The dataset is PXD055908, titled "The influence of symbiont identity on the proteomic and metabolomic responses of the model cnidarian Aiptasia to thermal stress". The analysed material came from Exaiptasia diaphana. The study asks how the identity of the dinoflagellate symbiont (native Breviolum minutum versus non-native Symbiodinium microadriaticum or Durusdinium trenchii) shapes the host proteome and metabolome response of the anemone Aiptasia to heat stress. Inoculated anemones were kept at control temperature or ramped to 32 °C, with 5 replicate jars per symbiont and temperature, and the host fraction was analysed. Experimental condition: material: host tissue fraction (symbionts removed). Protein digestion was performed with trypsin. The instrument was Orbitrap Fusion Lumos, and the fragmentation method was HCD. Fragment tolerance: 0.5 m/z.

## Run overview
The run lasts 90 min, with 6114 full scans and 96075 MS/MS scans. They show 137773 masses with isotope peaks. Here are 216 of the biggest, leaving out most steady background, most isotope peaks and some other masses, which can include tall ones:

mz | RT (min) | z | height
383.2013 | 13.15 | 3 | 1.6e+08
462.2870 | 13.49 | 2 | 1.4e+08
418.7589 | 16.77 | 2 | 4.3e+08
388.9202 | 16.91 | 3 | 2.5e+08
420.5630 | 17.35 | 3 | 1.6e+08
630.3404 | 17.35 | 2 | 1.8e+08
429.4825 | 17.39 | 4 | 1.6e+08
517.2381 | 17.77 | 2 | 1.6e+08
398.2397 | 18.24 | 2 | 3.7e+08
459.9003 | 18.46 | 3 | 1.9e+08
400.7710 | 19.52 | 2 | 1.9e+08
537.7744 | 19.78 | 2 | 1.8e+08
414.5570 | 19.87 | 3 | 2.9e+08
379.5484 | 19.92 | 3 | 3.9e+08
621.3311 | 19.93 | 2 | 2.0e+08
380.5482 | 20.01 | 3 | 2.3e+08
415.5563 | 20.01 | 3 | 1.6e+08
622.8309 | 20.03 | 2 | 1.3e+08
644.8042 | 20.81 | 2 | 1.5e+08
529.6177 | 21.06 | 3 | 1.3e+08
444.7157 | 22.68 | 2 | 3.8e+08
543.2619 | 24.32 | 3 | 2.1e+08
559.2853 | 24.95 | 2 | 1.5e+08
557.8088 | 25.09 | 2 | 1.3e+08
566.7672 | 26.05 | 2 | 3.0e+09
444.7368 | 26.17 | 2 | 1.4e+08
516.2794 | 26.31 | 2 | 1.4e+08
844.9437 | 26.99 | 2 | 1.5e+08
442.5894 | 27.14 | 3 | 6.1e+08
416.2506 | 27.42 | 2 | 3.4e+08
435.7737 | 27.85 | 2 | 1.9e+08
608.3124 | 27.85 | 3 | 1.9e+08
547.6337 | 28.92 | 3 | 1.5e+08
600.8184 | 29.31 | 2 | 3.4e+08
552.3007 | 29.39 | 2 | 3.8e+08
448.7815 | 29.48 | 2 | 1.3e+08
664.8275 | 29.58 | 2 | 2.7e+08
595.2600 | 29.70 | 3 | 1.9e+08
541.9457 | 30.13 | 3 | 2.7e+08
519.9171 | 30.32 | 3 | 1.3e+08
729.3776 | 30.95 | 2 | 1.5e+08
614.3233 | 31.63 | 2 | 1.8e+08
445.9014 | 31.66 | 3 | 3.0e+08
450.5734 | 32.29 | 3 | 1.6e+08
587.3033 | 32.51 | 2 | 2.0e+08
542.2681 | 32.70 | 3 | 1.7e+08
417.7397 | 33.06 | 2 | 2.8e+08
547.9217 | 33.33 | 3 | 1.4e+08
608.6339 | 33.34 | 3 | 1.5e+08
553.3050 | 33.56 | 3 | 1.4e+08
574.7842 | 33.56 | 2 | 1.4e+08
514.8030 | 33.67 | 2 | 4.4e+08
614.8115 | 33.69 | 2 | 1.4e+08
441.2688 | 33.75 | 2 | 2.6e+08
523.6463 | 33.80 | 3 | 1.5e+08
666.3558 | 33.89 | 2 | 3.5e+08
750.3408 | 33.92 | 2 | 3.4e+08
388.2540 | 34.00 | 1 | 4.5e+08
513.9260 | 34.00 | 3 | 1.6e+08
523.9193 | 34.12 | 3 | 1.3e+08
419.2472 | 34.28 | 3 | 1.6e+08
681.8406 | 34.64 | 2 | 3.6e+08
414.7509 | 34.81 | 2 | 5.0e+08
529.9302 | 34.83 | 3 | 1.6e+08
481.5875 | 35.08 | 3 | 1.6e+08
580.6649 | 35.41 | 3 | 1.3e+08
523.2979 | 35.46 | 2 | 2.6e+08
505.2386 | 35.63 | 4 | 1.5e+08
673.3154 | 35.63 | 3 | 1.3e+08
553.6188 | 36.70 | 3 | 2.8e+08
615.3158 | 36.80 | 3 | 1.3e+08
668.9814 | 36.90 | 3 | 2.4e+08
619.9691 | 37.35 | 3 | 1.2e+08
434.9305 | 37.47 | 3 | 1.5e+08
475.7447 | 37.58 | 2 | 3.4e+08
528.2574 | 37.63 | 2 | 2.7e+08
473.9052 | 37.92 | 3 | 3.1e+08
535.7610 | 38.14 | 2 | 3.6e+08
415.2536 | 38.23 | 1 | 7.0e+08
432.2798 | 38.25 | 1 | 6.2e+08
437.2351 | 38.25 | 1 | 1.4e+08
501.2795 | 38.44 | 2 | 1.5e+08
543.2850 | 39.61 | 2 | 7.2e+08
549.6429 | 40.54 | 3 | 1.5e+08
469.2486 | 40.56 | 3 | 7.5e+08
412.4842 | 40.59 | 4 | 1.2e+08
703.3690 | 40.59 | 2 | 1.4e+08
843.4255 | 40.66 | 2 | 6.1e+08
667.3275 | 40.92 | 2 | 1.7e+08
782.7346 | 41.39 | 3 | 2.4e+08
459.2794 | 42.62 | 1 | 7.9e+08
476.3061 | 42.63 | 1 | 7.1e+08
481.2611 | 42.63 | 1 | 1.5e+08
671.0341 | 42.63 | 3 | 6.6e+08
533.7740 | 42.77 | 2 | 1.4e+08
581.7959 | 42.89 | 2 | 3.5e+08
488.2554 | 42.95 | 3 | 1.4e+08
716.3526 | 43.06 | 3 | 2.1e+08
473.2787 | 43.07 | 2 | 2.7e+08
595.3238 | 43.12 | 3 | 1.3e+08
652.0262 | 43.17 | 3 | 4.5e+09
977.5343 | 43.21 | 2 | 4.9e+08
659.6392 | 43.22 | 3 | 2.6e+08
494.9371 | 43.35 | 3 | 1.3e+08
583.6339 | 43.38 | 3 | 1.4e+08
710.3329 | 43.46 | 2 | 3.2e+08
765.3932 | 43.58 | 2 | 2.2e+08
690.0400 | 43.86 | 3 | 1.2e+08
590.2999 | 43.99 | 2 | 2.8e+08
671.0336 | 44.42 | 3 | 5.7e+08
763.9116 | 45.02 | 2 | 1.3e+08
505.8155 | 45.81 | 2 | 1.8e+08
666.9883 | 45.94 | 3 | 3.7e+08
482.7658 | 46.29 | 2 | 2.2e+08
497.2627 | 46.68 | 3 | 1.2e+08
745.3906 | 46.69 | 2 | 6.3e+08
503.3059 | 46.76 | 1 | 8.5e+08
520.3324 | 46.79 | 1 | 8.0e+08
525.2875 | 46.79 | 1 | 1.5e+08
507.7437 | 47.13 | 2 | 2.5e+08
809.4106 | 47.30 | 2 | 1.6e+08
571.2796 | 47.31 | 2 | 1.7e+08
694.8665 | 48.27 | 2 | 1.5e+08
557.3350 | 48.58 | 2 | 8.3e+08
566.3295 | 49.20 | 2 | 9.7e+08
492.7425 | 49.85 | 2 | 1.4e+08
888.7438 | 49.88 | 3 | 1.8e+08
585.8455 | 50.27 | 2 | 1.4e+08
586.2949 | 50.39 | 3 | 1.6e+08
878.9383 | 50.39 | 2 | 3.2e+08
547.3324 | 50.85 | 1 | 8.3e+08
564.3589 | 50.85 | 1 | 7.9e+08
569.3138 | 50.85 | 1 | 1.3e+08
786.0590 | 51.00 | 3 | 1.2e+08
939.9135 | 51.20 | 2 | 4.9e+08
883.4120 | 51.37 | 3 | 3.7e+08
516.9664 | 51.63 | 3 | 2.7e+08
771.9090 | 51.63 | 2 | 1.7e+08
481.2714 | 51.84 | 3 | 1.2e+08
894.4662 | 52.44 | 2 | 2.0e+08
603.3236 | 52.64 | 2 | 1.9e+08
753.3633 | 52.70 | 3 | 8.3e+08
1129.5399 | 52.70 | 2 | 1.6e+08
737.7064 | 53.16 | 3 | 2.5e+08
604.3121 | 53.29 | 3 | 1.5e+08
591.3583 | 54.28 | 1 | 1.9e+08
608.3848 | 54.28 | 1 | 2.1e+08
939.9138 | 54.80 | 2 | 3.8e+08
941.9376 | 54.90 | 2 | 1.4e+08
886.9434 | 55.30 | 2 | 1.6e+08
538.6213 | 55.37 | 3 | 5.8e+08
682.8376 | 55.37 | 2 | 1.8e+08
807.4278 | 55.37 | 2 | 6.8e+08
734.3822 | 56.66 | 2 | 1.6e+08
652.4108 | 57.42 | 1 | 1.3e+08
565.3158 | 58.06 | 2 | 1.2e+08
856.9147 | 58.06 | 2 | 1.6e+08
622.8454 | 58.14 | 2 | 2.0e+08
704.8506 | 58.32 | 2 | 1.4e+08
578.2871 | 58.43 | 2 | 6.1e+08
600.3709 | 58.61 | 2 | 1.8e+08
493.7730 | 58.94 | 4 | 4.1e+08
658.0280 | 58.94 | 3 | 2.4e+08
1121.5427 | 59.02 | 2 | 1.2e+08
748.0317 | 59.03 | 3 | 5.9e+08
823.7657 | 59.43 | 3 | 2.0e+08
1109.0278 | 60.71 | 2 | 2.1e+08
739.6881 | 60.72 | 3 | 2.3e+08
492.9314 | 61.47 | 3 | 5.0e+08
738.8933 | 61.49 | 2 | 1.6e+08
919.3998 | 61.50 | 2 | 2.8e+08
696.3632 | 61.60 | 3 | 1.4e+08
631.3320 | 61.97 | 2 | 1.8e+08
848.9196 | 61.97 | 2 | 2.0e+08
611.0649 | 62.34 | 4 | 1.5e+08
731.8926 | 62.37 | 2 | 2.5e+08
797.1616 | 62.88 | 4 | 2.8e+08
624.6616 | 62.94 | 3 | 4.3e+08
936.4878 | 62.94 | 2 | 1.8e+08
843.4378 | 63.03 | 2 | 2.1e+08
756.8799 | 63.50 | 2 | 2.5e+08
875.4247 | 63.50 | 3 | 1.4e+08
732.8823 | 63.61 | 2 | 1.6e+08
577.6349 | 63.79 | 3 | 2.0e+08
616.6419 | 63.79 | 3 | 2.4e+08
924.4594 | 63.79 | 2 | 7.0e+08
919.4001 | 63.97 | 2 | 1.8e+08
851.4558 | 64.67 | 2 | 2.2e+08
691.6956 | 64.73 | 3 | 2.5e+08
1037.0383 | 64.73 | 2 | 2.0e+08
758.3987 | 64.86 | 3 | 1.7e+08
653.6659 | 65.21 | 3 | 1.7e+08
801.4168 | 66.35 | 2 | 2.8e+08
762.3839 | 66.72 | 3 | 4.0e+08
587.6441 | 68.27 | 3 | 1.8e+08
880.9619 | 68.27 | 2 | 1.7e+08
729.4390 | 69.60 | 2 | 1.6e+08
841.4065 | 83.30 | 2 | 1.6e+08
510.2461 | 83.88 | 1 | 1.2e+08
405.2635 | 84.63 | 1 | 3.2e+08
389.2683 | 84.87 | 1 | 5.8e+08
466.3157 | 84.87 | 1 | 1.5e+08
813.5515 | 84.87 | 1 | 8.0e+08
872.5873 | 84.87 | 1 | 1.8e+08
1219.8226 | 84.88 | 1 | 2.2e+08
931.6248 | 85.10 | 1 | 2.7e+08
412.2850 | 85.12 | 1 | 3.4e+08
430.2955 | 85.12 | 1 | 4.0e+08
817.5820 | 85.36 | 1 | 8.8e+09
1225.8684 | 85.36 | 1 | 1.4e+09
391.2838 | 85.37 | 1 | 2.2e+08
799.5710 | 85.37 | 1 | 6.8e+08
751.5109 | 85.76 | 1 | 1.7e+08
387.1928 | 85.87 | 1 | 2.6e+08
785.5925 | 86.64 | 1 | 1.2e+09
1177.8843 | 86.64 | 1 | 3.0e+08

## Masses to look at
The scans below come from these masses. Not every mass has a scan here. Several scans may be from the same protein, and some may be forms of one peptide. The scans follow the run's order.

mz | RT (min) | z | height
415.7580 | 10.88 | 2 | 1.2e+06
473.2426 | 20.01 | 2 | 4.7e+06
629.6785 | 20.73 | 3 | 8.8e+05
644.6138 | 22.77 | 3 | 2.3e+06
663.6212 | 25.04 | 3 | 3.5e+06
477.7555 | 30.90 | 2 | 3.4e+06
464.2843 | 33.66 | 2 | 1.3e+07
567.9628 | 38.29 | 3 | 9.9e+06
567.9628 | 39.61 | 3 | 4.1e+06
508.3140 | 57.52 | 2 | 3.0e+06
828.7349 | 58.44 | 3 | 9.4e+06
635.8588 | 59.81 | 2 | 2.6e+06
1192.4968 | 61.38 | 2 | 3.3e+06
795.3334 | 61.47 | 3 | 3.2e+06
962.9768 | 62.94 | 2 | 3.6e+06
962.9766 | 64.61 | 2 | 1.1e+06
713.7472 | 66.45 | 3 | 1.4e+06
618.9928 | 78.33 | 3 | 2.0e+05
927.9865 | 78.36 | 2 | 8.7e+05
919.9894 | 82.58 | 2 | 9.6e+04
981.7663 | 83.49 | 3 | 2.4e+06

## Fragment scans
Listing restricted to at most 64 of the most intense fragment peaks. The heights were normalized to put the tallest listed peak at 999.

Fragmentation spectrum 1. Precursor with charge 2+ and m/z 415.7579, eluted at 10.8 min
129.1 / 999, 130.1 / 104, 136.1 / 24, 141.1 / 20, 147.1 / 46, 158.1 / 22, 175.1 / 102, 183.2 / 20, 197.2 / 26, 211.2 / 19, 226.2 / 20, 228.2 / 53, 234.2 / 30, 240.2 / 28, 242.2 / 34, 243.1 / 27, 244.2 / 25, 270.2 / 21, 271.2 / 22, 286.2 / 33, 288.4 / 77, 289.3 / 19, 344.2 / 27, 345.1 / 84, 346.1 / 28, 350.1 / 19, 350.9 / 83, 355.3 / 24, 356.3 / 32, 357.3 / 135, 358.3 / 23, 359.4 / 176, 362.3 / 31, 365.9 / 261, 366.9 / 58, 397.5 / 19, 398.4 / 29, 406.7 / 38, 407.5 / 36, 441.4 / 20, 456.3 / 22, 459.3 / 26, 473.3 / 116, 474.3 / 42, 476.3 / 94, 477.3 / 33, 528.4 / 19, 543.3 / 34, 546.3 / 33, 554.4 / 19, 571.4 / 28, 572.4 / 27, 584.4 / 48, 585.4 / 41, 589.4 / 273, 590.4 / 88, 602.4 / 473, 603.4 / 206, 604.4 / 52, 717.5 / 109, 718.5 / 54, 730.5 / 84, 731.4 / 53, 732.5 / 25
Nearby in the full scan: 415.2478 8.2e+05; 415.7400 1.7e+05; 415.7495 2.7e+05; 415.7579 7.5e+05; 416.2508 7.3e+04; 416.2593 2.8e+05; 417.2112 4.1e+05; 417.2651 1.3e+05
Candidates:
  LKLTEAR, probability 70%
  KIDVSIR, probability 20%
Different peptides fit this precursor.
Ions assigned, taking the likeliest candidate: y1 175.1 | y2-H2O 228.2 | b2 242.2 | b3 355.3 | y3-H2O 357.3 | y6(2+) 359.4 | b4 456.3 | y4-NH3 459.3 | y4 476.3 | y4 isotope 477.3 | y5-H2O 571.4 | y5 589.4 | y5 isotope 590.4 | y6 717.5 | y6 isotope 718.5

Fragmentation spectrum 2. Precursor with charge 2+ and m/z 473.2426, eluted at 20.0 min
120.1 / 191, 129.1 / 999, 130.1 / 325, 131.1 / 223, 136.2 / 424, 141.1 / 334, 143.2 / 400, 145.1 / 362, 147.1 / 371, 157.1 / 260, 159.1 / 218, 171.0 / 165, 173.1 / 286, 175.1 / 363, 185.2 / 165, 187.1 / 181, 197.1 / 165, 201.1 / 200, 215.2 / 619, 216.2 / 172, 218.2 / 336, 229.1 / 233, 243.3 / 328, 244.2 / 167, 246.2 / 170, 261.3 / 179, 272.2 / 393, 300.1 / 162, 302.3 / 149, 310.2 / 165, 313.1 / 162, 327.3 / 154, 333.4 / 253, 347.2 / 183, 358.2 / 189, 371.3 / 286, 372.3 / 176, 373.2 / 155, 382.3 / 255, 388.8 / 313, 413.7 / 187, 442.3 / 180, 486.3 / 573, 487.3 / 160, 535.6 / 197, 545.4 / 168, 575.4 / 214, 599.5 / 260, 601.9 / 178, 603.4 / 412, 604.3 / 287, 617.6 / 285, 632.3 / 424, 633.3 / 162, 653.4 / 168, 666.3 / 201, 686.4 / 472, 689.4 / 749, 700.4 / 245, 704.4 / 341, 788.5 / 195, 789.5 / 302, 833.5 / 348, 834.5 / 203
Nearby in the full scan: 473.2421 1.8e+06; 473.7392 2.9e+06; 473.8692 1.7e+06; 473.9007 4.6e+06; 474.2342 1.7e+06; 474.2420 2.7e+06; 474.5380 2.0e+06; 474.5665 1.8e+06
Candidates: unassigned

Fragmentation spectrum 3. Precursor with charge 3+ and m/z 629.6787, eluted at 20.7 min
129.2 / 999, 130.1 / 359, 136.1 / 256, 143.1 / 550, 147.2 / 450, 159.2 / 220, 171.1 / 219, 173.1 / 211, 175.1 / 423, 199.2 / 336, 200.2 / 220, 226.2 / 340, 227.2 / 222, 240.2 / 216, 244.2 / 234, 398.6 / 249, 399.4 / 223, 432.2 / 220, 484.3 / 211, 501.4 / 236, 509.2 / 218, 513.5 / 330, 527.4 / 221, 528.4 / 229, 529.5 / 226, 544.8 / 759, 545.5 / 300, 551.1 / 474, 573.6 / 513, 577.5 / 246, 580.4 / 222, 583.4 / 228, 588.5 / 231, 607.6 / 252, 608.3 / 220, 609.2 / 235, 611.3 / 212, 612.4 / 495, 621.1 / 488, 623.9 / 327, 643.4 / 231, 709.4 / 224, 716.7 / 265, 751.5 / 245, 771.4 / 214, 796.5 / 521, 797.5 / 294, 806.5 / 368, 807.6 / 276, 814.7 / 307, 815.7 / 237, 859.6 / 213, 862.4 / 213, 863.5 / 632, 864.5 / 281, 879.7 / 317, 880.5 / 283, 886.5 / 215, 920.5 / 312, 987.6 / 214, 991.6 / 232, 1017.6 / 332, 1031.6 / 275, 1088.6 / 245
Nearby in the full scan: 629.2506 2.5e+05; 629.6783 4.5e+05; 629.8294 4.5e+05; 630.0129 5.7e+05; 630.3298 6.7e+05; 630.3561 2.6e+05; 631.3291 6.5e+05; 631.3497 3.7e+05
Candidates:
  KPVEEKPAPDPADGPVIK, probability 99%
Protein: High mobility group protein HMGI-C-like (A0A913XIB5)
Ions assigned: y1-H2O 129.2 | y1 147.2 | b2 226.2 | y5 513.5 | b5 583.4 | y6-NH3 611.3 | parent-H2O(3+) 623.9 | b14(2+) 716.7 | y8 796.5 | y8 isotope 797.5 | b16(2+) 814.7 | y10-NH3 991.6

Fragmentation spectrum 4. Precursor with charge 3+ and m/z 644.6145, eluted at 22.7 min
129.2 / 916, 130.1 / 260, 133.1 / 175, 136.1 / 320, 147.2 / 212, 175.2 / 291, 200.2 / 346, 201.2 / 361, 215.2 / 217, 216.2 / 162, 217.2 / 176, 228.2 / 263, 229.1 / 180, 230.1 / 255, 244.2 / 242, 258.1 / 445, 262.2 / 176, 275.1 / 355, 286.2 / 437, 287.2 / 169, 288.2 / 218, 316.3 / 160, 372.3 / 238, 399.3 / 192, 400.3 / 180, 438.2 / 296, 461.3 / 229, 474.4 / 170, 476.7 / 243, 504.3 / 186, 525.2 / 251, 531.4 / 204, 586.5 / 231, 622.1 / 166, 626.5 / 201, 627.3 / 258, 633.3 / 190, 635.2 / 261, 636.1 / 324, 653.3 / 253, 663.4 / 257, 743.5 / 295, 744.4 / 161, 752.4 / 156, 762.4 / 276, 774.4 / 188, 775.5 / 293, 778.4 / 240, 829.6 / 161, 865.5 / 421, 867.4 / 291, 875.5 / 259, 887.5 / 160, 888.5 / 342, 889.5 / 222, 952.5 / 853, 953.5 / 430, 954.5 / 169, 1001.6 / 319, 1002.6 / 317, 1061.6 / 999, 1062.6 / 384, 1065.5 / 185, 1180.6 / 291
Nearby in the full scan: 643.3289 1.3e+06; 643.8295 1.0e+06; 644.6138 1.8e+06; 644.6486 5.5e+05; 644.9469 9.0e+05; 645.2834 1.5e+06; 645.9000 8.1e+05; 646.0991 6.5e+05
Candidates:
  C[+57.0215]NYSQVDISSDSDAKDK, probability 99%
Protein: SH3 domain-binding glutamic acid-rich-like protein (A0A913X8Q7)
Ions assigned: y1-H2O 129.2 | a1 133.1 | Imm-Y 136.1 | y1 147.2 | y2-H2O 244.2 | b2-NH3 258.1 | y2 262.2 | b2 275.1 | y3-H2O 372.3 | b3 438.2 | y4 461.3 | y9(2+) 476.7 | b4 525.2 | b11-H2O(2+) 626.5 | b5-H2O or b11(2+) 635.2 | b5 653.3 | y6 663.4 | b6 752.4 | y7 778.4 | y15(2+) 829.6 | y8 865.5 | b7 867.4 | y9 952.5 | y9 isotope 953.5 | y10 1065.5 | y11 1180.6

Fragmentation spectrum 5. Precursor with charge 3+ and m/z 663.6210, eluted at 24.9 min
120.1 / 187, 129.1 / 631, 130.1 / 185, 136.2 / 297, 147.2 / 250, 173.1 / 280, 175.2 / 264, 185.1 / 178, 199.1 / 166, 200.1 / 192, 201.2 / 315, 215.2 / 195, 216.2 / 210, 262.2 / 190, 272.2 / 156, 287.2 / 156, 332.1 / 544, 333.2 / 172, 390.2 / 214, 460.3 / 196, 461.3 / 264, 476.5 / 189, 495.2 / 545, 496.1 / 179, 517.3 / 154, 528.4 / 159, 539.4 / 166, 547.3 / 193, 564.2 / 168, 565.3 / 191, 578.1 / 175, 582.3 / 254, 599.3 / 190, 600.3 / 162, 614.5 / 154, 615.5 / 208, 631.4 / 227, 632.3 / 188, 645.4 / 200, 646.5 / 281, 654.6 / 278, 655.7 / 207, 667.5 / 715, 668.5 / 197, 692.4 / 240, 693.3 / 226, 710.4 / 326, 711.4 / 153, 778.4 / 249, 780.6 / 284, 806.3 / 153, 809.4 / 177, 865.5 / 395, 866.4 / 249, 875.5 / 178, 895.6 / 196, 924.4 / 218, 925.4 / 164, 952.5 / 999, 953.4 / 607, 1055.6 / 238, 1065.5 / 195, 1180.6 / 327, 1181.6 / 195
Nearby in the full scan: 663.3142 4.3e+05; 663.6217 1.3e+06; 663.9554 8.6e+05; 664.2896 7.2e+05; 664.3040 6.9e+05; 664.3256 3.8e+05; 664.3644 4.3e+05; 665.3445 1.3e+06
Against scan 4, this peptide measures about 57.02 Da heavier. Shared peaks include scan 4's y1, y2, y4, y7, y8, y9, y10 and y11. Shifted by that mass: that scan's b2 to 332.1, b3 to 495.2, b4 to 582.3, b5 to 710.4, b6 to 809.4.
Candidates:
  [+57.0215]-C[+57.0215]NYSQVDISSDSDAKDK, probability 75%
Protein: SH3 domain-binding glutamic acid-rich-like protein (A0A913X8Q7), if the peptide is right
Ions assigned: y1-H2O 129.1 | Imm-Y 136.2 | y1 147.2 | y2 262.2 | b2 332.1 | y3 390.2 | y4 461.3 | b3 495.2 | b3 isotope 496.1 | b4-H2O 564.2 | b4-NH3 565.3 | b4 582.3 | y6-H2O 645.4 | b5-H2O 692.4 | b5 710.4 | b5 isotope 711.4 | y7 778.4 | b6 809.4 | y8 865.5 | y8 isotope 866.4 | b7 924.4 | b7 isotope 925.4 | y9 952.5 | y9 isotope 953.4 | y10 1065.5 | y11 1180.6 | y11 isotope 1181.6

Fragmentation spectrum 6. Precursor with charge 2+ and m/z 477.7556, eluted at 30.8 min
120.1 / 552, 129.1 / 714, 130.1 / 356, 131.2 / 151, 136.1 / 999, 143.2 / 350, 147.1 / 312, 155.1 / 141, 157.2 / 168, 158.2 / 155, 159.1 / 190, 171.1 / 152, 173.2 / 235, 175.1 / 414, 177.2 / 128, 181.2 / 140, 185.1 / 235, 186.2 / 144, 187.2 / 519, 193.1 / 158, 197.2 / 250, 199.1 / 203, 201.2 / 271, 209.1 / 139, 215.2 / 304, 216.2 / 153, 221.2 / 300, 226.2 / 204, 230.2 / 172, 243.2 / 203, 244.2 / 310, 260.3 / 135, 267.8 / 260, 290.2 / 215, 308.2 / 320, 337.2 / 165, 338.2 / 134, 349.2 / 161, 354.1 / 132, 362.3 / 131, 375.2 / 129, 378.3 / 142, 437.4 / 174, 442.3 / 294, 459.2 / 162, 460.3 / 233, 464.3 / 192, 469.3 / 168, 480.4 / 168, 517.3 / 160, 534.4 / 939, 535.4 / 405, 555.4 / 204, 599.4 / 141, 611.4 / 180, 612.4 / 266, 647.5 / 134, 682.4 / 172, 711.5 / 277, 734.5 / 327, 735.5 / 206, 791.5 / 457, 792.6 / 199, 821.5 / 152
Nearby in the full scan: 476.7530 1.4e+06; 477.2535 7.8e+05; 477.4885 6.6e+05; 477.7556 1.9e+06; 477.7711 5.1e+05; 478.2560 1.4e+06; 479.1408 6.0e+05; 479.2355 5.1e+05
Candidates:
  YGSLPVYR, probability 99%
Protein: Steroid 5-alpha reductase C-terminal domain-containing protein (A0A913WZQ2)
Ions assigned: y1-H2O 157.2 | y1 175.1 | a2 193.1 | b2 221.2 | y4(2+) 267.8 | b3-H2O 290.2 | b3 308.2 | y2 338.2 | y3 437.4 | y4-NH3 517.3 | y4 534.4 | y4 isotope 535.4 | b6-H2O 599.4 | y5 647.5 | y6 734.5 | y7 791.5 | y7 isotope 792.6

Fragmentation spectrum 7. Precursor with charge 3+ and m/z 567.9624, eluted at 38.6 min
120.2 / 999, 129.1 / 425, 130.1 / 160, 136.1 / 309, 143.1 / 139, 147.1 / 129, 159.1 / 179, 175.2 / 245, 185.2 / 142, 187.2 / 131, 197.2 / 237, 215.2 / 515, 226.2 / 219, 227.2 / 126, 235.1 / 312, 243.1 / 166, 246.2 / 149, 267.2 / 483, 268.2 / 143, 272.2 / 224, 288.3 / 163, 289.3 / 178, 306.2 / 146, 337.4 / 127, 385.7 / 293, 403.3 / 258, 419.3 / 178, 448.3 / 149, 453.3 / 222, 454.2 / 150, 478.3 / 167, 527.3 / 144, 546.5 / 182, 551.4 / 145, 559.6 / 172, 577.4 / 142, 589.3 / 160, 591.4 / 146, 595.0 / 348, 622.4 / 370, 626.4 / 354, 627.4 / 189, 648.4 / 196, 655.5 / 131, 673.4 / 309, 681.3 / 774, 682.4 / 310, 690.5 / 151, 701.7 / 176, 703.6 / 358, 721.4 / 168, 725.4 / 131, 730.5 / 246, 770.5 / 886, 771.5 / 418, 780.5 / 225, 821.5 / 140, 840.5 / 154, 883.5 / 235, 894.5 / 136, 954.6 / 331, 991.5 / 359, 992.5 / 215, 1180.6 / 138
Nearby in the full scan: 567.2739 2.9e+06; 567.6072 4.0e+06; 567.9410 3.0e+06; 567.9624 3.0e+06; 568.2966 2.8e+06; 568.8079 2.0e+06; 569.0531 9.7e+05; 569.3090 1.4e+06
Candidates:
  EIVGDPHALPPQIC[+57.0215]R, probability 99%
Protein: SH3 domain-binding glutamic acid-rich-like protein (A0A913X8Q7)
Ions assigned: y1 175.2 | a2 215.2 | b2 243.1 | y5(2+) 337.4 | y3 448.3 | y9(2+) 546.5 | y10(2+) 595.0 | y5 673.4 | y13-H2O(2+) 721.4 | y13(2+) 730.5 | y6 770.5 | y6 isotope 771.5 | y7 883.5 | y8 954.6

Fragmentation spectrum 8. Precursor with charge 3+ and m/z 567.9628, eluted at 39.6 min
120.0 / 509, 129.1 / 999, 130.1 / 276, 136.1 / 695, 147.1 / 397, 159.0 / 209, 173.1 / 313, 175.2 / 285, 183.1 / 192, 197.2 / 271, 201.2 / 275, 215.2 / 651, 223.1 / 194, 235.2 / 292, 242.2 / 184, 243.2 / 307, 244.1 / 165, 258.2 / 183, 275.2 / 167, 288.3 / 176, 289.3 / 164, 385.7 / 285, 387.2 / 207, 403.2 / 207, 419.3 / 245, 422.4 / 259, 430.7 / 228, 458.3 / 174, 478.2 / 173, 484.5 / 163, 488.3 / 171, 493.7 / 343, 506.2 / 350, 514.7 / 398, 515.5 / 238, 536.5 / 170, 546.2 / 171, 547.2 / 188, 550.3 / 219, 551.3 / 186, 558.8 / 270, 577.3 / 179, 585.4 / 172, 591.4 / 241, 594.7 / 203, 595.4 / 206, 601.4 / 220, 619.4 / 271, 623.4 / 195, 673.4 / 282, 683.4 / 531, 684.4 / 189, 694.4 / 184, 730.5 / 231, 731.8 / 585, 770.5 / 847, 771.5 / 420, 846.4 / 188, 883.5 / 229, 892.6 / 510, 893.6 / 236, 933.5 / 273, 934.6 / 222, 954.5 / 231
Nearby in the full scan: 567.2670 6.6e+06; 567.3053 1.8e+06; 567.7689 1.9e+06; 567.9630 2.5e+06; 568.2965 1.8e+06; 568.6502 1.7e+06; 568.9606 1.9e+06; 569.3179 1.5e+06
The same precursor as scan 7. Recurring here: scan 7's b2, y1, y5, y6, y7, y8 and y13(2+).
Candidates:
  EIVGDPHALPPQIC[+57.0215]R, probability 99%
Protein: SH3 domain-binding glutamic acid-rich-like protein (A0A913X8Q7)
Ions assigned: y1 175.2 | a2 215.2 | b2 243.2 | y5 673.4 | y13(2+) 730.5 | y6 770.5 | y6 isotope 771.5 | y7 883.5 | y8 954.5

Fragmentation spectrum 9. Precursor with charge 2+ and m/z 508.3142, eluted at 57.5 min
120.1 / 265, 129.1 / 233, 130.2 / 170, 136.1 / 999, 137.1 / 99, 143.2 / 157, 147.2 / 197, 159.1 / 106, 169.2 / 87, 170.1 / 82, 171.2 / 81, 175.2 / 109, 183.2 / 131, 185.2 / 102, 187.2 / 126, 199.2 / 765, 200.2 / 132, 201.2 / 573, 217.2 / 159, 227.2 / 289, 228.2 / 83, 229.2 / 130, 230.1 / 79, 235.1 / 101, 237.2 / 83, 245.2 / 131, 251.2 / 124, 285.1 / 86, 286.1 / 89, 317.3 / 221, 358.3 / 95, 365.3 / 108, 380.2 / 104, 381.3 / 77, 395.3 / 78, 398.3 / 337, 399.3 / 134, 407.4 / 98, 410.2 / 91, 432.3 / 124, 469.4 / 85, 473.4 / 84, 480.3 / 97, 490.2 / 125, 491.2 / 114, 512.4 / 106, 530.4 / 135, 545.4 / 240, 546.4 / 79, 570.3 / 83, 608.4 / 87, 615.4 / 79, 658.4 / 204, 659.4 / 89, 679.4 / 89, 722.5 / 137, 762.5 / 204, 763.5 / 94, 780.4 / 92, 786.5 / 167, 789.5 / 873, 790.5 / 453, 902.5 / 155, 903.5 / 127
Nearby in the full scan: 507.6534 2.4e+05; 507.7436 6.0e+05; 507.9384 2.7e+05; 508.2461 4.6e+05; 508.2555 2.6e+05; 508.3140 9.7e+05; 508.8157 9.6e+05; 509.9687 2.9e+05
Candidates:
  IIMILDGIK, probability 99%
Protein: SH3 domain-binding glutamic acid-rich-like protein (A0A913X8Q7)
Ions assigned: y1-H2O 129.1 | y1 147.2 | a2 199.2 | b2 227.2 | y3 317.3 | b3 358.3 | y7(2+) 395.3 | y4 432.3 | y5 545.4 | y5 isotope 546.4 | y6 658.4 | y6 isotope 659.4 | y7 789.5 | y7 isotope 790.5 | y8 902.5

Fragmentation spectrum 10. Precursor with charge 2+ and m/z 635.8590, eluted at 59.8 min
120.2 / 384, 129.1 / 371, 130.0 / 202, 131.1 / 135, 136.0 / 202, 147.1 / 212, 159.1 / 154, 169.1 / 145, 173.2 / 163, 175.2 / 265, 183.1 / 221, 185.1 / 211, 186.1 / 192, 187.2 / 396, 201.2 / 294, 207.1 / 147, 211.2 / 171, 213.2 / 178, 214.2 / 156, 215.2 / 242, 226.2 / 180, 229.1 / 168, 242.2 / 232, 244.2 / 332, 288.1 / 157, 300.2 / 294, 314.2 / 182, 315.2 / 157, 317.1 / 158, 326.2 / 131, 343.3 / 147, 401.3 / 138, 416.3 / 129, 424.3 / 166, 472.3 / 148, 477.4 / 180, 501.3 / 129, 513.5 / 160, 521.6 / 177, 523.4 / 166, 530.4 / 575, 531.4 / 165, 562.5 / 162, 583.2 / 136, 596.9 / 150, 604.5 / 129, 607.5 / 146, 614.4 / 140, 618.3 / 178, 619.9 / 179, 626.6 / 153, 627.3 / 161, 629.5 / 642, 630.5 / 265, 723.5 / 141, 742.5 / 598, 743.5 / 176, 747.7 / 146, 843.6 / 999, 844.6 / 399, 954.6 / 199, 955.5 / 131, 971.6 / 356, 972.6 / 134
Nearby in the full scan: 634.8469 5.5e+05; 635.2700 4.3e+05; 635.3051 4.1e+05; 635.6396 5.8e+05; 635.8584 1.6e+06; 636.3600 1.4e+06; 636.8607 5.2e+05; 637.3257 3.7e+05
Candidates:
  ADLQTLVNQLR, probability 99%
Protein: LTD domain-containing protein (A0A913XM09)
Ions assigned: a2 159.1 | b2-H2O 169.1 | y1 175.2 | b2 187.2 | y2 288.1 | b3 300.2 | y3 416.3 | a5 501.3 | y4 530.4 | y4 isotope 531.4 | a6 614.4 | y5 629.5 | y5 isotope 630.5 | b7-H2O 723.5 | y6 742.5 | y6 isotope 743.5 | y7 843.6 | y7 isotope 844.6 | y8-NH3 954.6 | y8-NH3 isotope 955.5 | y8 971.6 | y8 isotope 972.6

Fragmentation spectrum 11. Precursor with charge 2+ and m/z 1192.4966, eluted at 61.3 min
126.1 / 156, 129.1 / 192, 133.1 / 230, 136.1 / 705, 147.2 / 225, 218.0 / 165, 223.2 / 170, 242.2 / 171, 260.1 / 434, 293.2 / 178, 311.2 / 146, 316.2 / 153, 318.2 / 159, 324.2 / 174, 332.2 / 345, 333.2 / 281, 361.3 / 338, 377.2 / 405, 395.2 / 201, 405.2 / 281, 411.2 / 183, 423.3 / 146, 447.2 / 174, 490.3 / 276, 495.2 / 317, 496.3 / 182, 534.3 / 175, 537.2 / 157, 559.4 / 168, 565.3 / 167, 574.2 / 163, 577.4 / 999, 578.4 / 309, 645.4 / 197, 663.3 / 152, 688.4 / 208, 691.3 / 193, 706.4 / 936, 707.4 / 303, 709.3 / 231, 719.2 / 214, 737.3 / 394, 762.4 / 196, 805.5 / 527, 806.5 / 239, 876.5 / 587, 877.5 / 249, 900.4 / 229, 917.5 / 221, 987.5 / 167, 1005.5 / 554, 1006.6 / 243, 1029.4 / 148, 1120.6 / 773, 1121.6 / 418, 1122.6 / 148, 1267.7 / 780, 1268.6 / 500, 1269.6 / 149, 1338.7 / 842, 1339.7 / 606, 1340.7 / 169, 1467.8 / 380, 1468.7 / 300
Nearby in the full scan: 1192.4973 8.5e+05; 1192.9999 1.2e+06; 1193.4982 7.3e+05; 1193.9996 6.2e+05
Candidates:
  GDSYC[+57.0215]GNYEAFDEAVESETLK, probability 99%
Protein: SH3 domain-binding glutamic acid-rich-like protein (A0A913X8Q7)
Ions assigned: y1-H2O 129.1 | Imm-Y 136.1 | y1 147.2 | b3-H2O 242.2 | b3 260.1 | y3 361.3 | a4 395.2 | b4-H2O 405.2 | b4 423.3 | y4 490.3 | y5-H2O 559.4 | b5-H2O 565.3 | y5 577.4 | y5 isotope 578.4 | y6-H2O 688.4 | y6 706.4 | y6 isotope 707.4 | b7-NH3 737.3 | y7 805.5 | y7 isotope 806.5 | y8 876.5 | y8 isotope 877.5 | b8-NH3 900.4 | b8 917.5 | y9-H2O 987.5 | y9 1005.5 | y9 isotope 1006.6 | b9-NH3 1029.4 | y10 1120.6 | y10 isotope 1121.6 | y11 1267.7 | y11 isotope 1268.6 | y12 1338.7 | y12 isotope 1339.7 | y13 1467.8 | y13 isotope 1468.7

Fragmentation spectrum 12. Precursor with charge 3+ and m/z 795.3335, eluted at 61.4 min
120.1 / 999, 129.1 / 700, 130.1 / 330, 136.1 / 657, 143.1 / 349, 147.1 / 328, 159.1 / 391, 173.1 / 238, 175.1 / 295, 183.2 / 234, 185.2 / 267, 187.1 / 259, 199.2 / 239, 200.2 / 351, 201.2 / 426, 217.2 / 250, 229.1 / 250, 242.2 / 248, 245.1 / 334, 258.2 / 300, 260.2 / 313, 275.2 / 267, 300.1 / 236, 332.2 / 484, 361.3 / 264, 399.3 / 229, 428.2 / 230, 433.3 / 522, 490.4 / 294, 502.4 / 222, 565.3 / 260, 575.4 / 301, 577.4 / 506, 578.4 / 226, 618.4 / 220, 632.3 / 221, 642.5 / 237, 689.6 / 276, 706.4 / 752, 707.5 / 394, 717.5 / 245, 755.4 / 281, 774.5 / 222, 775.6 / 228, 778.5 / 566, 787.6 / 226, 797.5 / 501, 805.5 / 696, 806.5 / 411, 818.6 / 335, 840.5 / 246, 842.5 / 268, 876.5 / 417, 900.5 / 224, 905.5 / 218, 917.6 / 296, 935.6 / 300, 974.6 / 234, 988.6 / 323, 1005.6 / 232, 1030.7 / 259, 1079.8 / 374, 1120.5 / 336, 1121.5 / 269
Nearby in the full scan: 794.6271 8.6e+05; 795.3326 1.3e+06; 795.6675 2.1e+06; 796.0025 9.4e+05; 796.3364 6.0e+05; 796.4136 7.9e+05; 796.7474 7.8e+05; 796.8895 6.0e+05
The same neutral mass as scan 11, at another charge and at about the same time. The peaks in common include that scan's y3, y4, y5, y6, y7, y8, y9 and y10.
Candidates:
  GDSYC[+57.0215]GNYEAFDEAVESETLK, probability 99%
Protein: SH3 domain-binding glutamic acid-rich-like protein (A0A913X8Q7)
Ions assigned: Imm-F 120.1 | y1-H2O 129.1 | Imm-Y 136.1 | y1 147.1 | b2 173.1 | y2-H2O 242.2 | y2 260.2 | y3 361.3 | y4 490.4 | y5 577.4 | y5 isotope 578.4 | y6 706.4 | y6 isotope 707.5 | y7 805.5 | y7 isotope 806.5 | y8 876.5 | y9 1005.6 | y10 1120.5 | y10 isotope 1121.5

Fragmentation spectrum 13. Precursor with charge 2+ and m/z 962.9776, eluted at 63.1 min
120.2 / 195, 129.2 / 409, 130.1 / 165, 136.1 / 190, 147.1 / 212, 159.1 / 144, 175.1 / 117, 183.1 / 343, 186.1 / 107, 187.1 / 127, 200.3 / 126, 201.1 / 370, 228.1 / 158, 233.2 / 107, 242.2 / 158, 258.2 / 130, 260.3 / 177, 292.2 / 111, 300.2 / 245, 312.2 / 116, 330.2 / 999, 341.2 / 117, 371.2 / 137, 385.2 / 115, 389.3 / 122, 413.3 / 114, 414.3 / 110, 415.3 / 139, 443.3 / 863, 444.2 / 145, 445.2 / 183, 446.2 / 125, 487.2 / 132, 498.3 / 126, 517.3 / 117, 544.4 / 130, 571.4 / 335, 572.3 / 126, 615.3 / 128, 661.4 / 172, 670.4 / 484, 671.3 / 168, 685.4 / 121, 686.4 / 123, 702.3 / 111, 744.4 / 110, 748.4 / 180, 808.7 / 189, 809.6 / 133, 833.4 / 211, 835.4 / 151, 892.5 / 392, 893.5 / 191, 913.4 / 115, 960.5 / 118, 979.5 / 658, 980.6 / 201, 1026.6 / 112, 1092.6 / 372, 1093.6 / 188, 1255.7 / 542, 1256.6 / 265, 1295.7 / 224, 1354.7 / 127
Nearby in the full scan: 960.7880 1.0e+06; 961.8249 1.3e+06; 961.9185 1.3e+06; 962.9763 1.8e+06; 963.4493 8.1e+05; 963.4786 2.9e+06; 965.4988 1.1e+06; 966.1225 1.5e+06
Candidates:
  [+42.0106]-SAEIQVYISGSSGSQEIK, probability 99%
Protein: SH3 domain-binding glutamic acid-rich-like protein (A0A913X8Q7)
Ions assigned: y1-H2O 129.2 | Imm-Y 136.1 | y1 147.1 | b2-H2O 183.1 | b2 201.1 | y2-H2O 242.2 | y2 260.3 | b3-H2O 312.2 | b3 330.2 | y3-H2O 371.2 | y3 389.3 | a4 415.3 | b4 443.3 | b4 isotope 444.2 | y4 517.3 | b5 571.4 | b5 isotope 572.3 | y6 661.4 | b6 670.4 | b6 isotope 671.3 | y7 748.4 | b7 833.4 | y8 835.4 | y9 892.5 | y9 isotope 893.5 | y10 979.5 | y10 isotope 980.6 | y11 1092.6 | y11 isotope 1093.6 | y12 1255.7 | y12 isotope 1256.6 | y13 1354.7

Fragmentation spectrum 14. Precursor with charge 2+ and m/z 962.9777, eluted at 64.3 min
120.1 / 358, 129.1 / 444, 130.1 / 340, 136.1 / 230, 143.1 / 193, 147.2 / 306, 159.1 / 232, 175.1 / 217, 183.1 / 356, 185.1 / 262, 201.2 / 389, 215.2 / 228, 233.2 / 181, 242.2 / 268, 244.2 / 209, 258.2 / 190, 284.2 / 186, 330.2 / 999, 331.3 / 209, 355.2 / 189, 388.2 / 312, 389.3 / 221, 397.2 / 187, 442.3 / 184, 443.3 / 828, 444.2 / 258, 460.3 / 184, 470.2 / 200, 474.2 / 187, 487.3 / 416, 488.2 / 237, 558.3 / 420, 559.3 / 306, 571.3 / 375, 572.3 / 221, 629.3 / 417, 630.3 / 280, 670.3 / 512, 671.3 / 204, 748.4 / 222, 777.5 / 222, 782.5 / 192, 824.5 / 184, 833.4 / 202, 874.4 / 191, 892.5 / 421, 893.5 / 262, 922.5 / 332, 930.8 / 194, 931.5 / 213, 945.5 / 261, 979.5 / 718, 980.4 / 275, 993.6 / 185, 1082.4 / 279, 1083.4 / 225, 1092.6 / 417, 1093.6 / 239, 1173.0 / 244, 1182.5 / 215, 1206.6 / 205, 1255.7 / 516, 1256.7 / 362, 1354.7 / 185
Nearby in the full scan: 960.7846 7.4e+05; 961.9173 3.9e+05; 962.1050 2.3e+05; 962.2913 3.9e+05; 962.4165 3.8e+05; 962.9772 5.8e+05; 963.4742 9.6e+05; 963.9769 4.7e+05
The same precursor as scan 13. Recurring here: scan 13's y1, y3, y7, y9, y10, y11, y12 and y13.
Candidates:
  [+42.0106]-SAEIQVYISGSSGSQEIK, probability 99%
Protein: SH3 domain-binding glutamic acid-rich-like protein (A0A913X8Q7)
Ions assigned: y1-H2O 129.1 | Imm-Y 136.1 | y1 147.2 | b2-H2O 183.1 | b2 201.2 | y2-H2O 242.2 | b3 330.2 | y3 389.3 | b4 443.3 | b4 isotope 444.2 | b5 571.3 | b6 670.3 | b6 isotope 671.3 | y7 748.4 | b7 833.4 | y9 892.5 | y9 isotope 893.5 | y10 979.5 | y10 isotope 980.4 | y11 1092.6 | y11 isotope 1093.6 | y12 1255.7 | y12 isotope 1256.7 | y13 1354.7

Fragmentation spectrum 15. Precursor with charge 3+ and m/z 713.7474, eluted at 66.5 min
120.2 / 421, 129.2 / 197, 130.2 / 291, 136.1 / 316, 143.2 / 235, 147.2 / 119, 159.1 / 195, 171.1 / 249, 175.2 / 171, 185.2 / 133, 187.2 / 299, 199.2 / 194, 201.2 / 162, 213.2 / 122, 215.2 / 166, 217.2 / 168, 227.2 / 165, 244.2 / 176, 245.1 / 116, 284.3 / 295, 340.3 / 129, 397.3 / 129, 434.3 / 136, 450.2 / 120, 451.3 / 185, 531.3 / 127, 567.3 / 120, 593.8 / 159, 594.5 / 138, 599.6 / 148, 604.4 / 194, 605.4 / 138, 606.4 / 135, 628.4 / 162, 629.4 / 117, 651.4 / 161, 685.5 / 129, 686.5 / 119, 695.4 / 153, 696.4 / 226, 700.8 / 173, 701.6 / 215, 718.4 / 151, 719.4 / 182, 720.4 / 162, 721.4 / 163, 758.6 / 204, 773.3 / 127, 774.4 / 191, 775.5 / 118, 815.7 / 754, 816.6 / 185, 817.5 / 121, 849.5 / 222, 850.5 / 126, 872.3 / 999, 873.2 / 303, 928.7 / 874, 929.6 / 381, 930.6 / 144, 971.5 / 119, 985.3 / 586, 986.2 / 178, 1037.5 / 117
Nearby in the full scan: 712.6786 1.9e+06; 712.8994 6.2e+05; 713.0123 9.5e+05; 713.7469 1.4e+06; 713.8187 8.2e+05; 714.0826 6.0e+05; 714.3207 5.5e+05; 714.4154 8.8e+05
Candidates:
  AVILINDVDSARFPLLLNR, probability 98%
Protein: COMM domain-containing protein (A0A913XH14)
Ions assigned: Imm-F 120.2 | a2 143.2 | b2 171.1 | y1 175.2 | b3 284.3 | b4 397.3 | y10(2+) 593.8 | y5 628.4 | b7-H2O 721.4 | y13(2+) 758.6 | y14(2+) 815.7 | y15(2+) 872.3 | y16(2+) 928.7 | y17(2+) 985.3

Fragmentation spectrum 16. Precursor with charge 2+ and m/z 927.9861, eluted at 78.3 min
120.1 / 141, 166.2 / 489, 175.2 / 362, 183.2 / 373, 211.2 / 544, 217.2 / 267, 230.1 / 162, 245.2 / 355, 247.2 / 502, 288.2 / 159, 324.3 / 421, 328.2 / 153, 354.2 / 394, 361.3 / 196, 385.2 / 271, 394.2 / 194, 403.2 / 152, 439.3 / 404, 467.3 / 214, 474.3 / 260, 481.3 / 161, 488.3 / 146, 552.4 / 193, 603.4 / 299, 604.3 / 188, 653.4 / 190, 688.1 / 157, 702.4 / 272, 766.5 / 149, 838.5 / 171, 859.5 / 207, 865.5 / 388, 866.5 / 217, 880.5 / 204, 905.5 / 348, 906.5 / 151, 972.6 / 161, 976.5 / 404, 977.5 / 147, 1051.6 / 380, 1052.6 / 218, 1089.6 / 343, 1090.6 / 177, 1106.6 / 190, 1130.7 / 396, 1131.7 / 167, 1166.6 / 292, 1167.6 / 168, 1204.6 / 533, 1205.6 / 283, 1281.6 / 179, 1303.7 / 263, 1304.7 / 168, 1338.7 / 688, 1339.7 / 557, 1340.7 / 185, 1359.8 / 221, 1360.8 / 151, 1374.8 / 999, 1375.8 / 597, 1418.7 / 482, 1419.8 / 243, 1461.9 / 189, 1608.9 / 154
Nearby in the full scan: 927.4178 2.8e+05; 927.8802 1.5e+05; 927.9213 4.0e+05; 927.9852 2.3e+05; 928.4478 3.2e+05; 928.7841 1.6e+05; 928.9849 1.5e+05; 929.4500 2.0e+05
Candidates:
  VM[+15.9949]FSPFGTIEELTVLR, probability 99%
Protein: RRM domain-containing protein (A0A913X8T1)
Ions assigned: Imm-F 120.1 | y1 175.2 | b2 247.2 | y2 288.2 | b3 394.2 | b4 481.3 | y4 488.3 | y12(2+) 688.1 | y7 859.5 | b8-H2O 865.5 | b8-H2O isotope 866.5 | y8 972.6 | y10 1130.7 | y10 isotope 1131.7 | y12 1374.8 | y12 isotope 1375.8 | y13 1461.9 | y14 1608.9

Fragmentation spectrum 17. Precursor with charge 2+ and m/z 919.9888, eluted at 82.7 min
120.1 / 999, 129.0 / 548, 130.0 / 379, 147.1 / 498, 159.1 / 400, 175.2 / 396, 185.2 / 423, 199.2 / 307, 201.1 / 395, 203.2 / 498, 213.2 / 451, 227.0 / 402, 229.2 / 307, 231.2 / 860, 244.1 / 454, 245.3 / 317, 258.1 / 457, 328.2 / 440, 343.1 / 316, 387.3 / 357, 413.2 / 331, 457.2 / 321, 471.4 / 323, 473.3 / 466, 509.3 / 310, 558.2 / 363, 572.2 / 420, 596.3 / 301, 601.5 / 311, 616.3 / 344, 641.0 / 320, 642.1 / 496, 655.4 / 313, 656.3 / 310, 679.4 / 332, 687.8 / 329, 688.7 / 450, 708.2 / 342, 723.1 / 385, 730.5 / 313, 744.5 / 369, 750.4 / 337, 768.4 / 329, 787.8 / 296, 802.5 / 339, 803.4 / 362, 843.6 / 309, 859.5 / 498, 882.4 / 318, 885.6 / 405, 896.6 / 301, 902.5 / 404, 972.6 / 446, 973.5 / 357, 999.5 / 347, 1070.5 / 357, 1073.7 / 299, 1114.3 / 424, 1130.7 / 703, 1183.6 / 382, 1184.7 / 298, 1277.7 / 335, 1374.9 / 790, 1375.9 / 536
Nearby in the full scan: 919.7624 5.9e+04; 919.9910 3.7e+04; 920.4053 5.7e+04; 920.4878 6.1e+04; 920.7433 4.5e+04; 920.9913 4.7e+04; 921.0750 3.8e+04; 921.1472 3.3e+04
Against scan 16, this peptide measures about 15.99 Da lighter. Recurring here: scan 16's y1, y7, y8, y10 and y12. Shifted by that mass: scan 16's b2 to 231.2.
Candidates:
  VMFSPFGTIEELTVLR, probability 99%
Protein: RRM domain-containing protein (A0A913X8T1)
Ions assigned: Imm-F 120.1 | y1 175.2 | a2 203.2 | b2-H2O 213.2 | b2 231.2 | y3 387.3 | y5 601.5 | y6 730.5 | y7 859.5 | y8 972.6 | y9 1073.7 | y10 1130.7 | y11 1277.7 | y12 1374.9 | y12 isotope 1375.9

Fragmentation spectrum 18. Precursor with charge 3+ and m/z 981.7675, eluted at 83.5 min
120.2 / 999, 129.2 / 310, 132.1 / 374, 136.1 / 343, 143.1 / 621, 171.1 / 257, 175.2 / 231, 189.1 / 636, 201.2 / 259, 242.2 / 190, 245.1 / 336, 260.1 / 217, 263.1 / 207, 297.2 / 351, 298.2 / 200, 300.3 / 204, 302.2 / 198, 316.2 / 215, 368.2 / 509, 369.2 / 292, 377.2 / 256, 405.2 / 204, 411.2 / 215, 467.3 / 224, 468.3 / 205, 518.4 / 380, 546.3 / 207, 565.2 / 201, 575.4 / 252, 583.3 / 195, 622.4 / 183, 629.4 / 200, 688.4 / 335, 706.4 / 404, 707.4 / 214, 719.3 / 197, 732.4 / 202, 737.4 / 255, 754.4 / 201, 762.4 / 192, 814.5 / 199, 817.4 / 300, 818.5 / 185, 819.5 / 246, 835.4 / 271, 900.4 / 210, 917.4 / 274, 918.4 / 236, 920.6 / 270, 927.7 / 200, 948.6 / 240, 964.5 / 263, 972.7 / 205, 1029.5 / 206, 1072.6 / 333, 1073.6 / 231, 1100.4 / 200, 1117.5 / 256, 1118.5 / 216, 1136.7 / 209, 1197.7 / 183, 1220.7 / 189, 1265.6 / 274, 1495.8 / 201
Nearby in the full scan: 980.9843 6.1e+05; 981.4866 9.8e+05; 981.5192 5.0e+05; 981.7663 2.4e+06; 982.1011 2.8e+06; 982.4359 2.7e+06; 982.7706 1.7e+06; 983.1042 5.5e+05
Relative to scan 12, the neutral mass is about 559.30 Da heavier. Shifted by that mass: scan 12's y1 to 706.4 (y6 here), y2 to 819.5 (y7 here), y3 to 920.6 (y8 here), y5 to 1136.7 (y10 here), y6 to 1265.6 (y11 here).
Candidates:
  GDSYC[+57.0215]GNYEAFDEAVESETLKEFLGI, probability 99%
Protein: SH3 domain-binding glutamic acid-rich-like protein (A0A913X8Q7)
Ions assigned: Imm-F 120.2 | y1 132.1 | Imm-Y 136.1 | y2-H2O 171.1 | y2 189.1 | b3 260.1 | y3 302.2 | b4-H2O 405.2 | b5-H2O 565.2 | y6-H2O 688.4 | y6 706.4 | y6 isotope 707.4 | y7 819.5 | b8 917.4 | y8 920.6 | b10-NH3 1100.4 | b10 1117.5 | b10 isotope 1118.5 | y10 1136.7 | y11 1265.6

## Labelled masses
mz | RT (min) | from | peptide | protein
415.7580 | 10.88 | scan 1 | LKLTEAR (uncertain) | -
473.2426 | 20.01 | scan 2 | no label | -
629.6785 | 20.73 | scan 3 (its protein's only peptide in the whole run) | KPVEEKPAPDPADGPVIK | High mobility group protein HMGI-C-like (A0A913XIB5) (rests on one peptide)
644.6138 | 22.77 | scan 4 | C[+57.0215]NYSQVDISSDSDAKDK | SH3 domain-binding glutamic acid-rich-like protein (A0A913X8Q7)
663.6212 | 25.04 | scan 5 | [+57.0215]-C[+57.0215]NYSQVDISSDSDAKDK (uncertain) | SH3 domain-binding glutamic acid-rich-like protein (A0A913X8Q7), if the peptide is right
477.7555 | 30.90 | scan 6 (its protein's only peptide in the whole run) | YGSLPVYR | Steroid 5-alpha reductase C-terminal domain-containing protein (A0A913WZQ2) (rests on one peptide)
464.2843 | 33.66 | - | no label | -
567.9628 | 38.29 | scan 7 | EIVGDPHALPPQIC[+57.0215]R | SH3 domain-binding glutamic acid-rich-like protein (A0A913X8Q7)
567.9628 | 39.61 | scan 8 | EIVGDPHALPPQIC[+57.0215]R | SH3 domain-binding glutamic acid-rich-like protein (A0A913X8Q7)
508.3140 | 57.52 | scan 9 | IIMILDGIK | SH3 domain-binding glutamic acid-rich-like protein (A0A913X8Q7)
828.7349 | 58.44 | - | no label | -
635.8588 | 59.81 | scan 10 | ADLQTLVNQLR | LTD domain-containing protein (A0A913XM09)
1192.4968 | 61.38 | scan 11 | GDSYC[+57.0215]GNYEAFDEAVESETLK | SH3 domain-binding glutamic acid-rich-like protein (A0A913X8Q7)
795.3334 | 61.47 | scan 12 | GDSYC[+57.0215]GNYEAFDEAVESETLK | SH3 domain-binding glutamic acid-rich-like protein (A0A913X8Q7)
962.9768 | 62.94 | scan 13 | [+42.0106]-SAEIQVYISGSSGSQEIK | SH3 domain-binding glutamic acid-rich-like protein (A0A913X8Q7)
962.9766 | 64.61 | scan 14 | [+42.0106]-SAEIQVYISGSSGSQEIK | SH3 domain-binding glutamic acid-rich-like protein (A0A913X8Q7)
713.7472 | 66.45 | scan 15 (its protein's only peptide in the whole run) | AVILINDVDSARFPLLLNR | COMM domain-containing protein (A0A913XH14) (rests on one peptide)
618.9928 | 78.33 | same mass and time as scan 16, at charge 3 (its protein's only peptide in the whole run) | VM[+15.9949]FSPFGTIEELTVLR | RRM domain-containing protein (A0A913X8T1) (rests on one peptide)
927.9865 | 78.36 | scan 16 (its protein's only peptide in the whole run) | VM[+15.9949]FSPFGTIEELTVLR | RRM domain-containing protein (A0A913X8T1) (rests on one peptide)
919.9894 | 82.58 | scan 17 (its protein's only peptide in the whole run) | VMFSPFGTIEELTVLR | RRM domain-containing protein (A0A913X8T1) (rests on one peptide)
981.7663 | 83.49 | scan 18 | GDSYC[+57.0215]GNYEAFDEAVESETLKEFLGI | SH3 domain-binding glutamic acid-rich-like protein (A0A913X8Q7)

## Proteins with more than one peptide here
- Scans 4, 7, 8, 9, 11, 12, 13, 14 and 18: 6 peptides of SH3 domain-binding glutamic acid-rich-like protein (A0A913X8Q7). These scans cover residues 2-19, 25-50 and 53-93 of its 93 residues. Scan 5 may belong here too.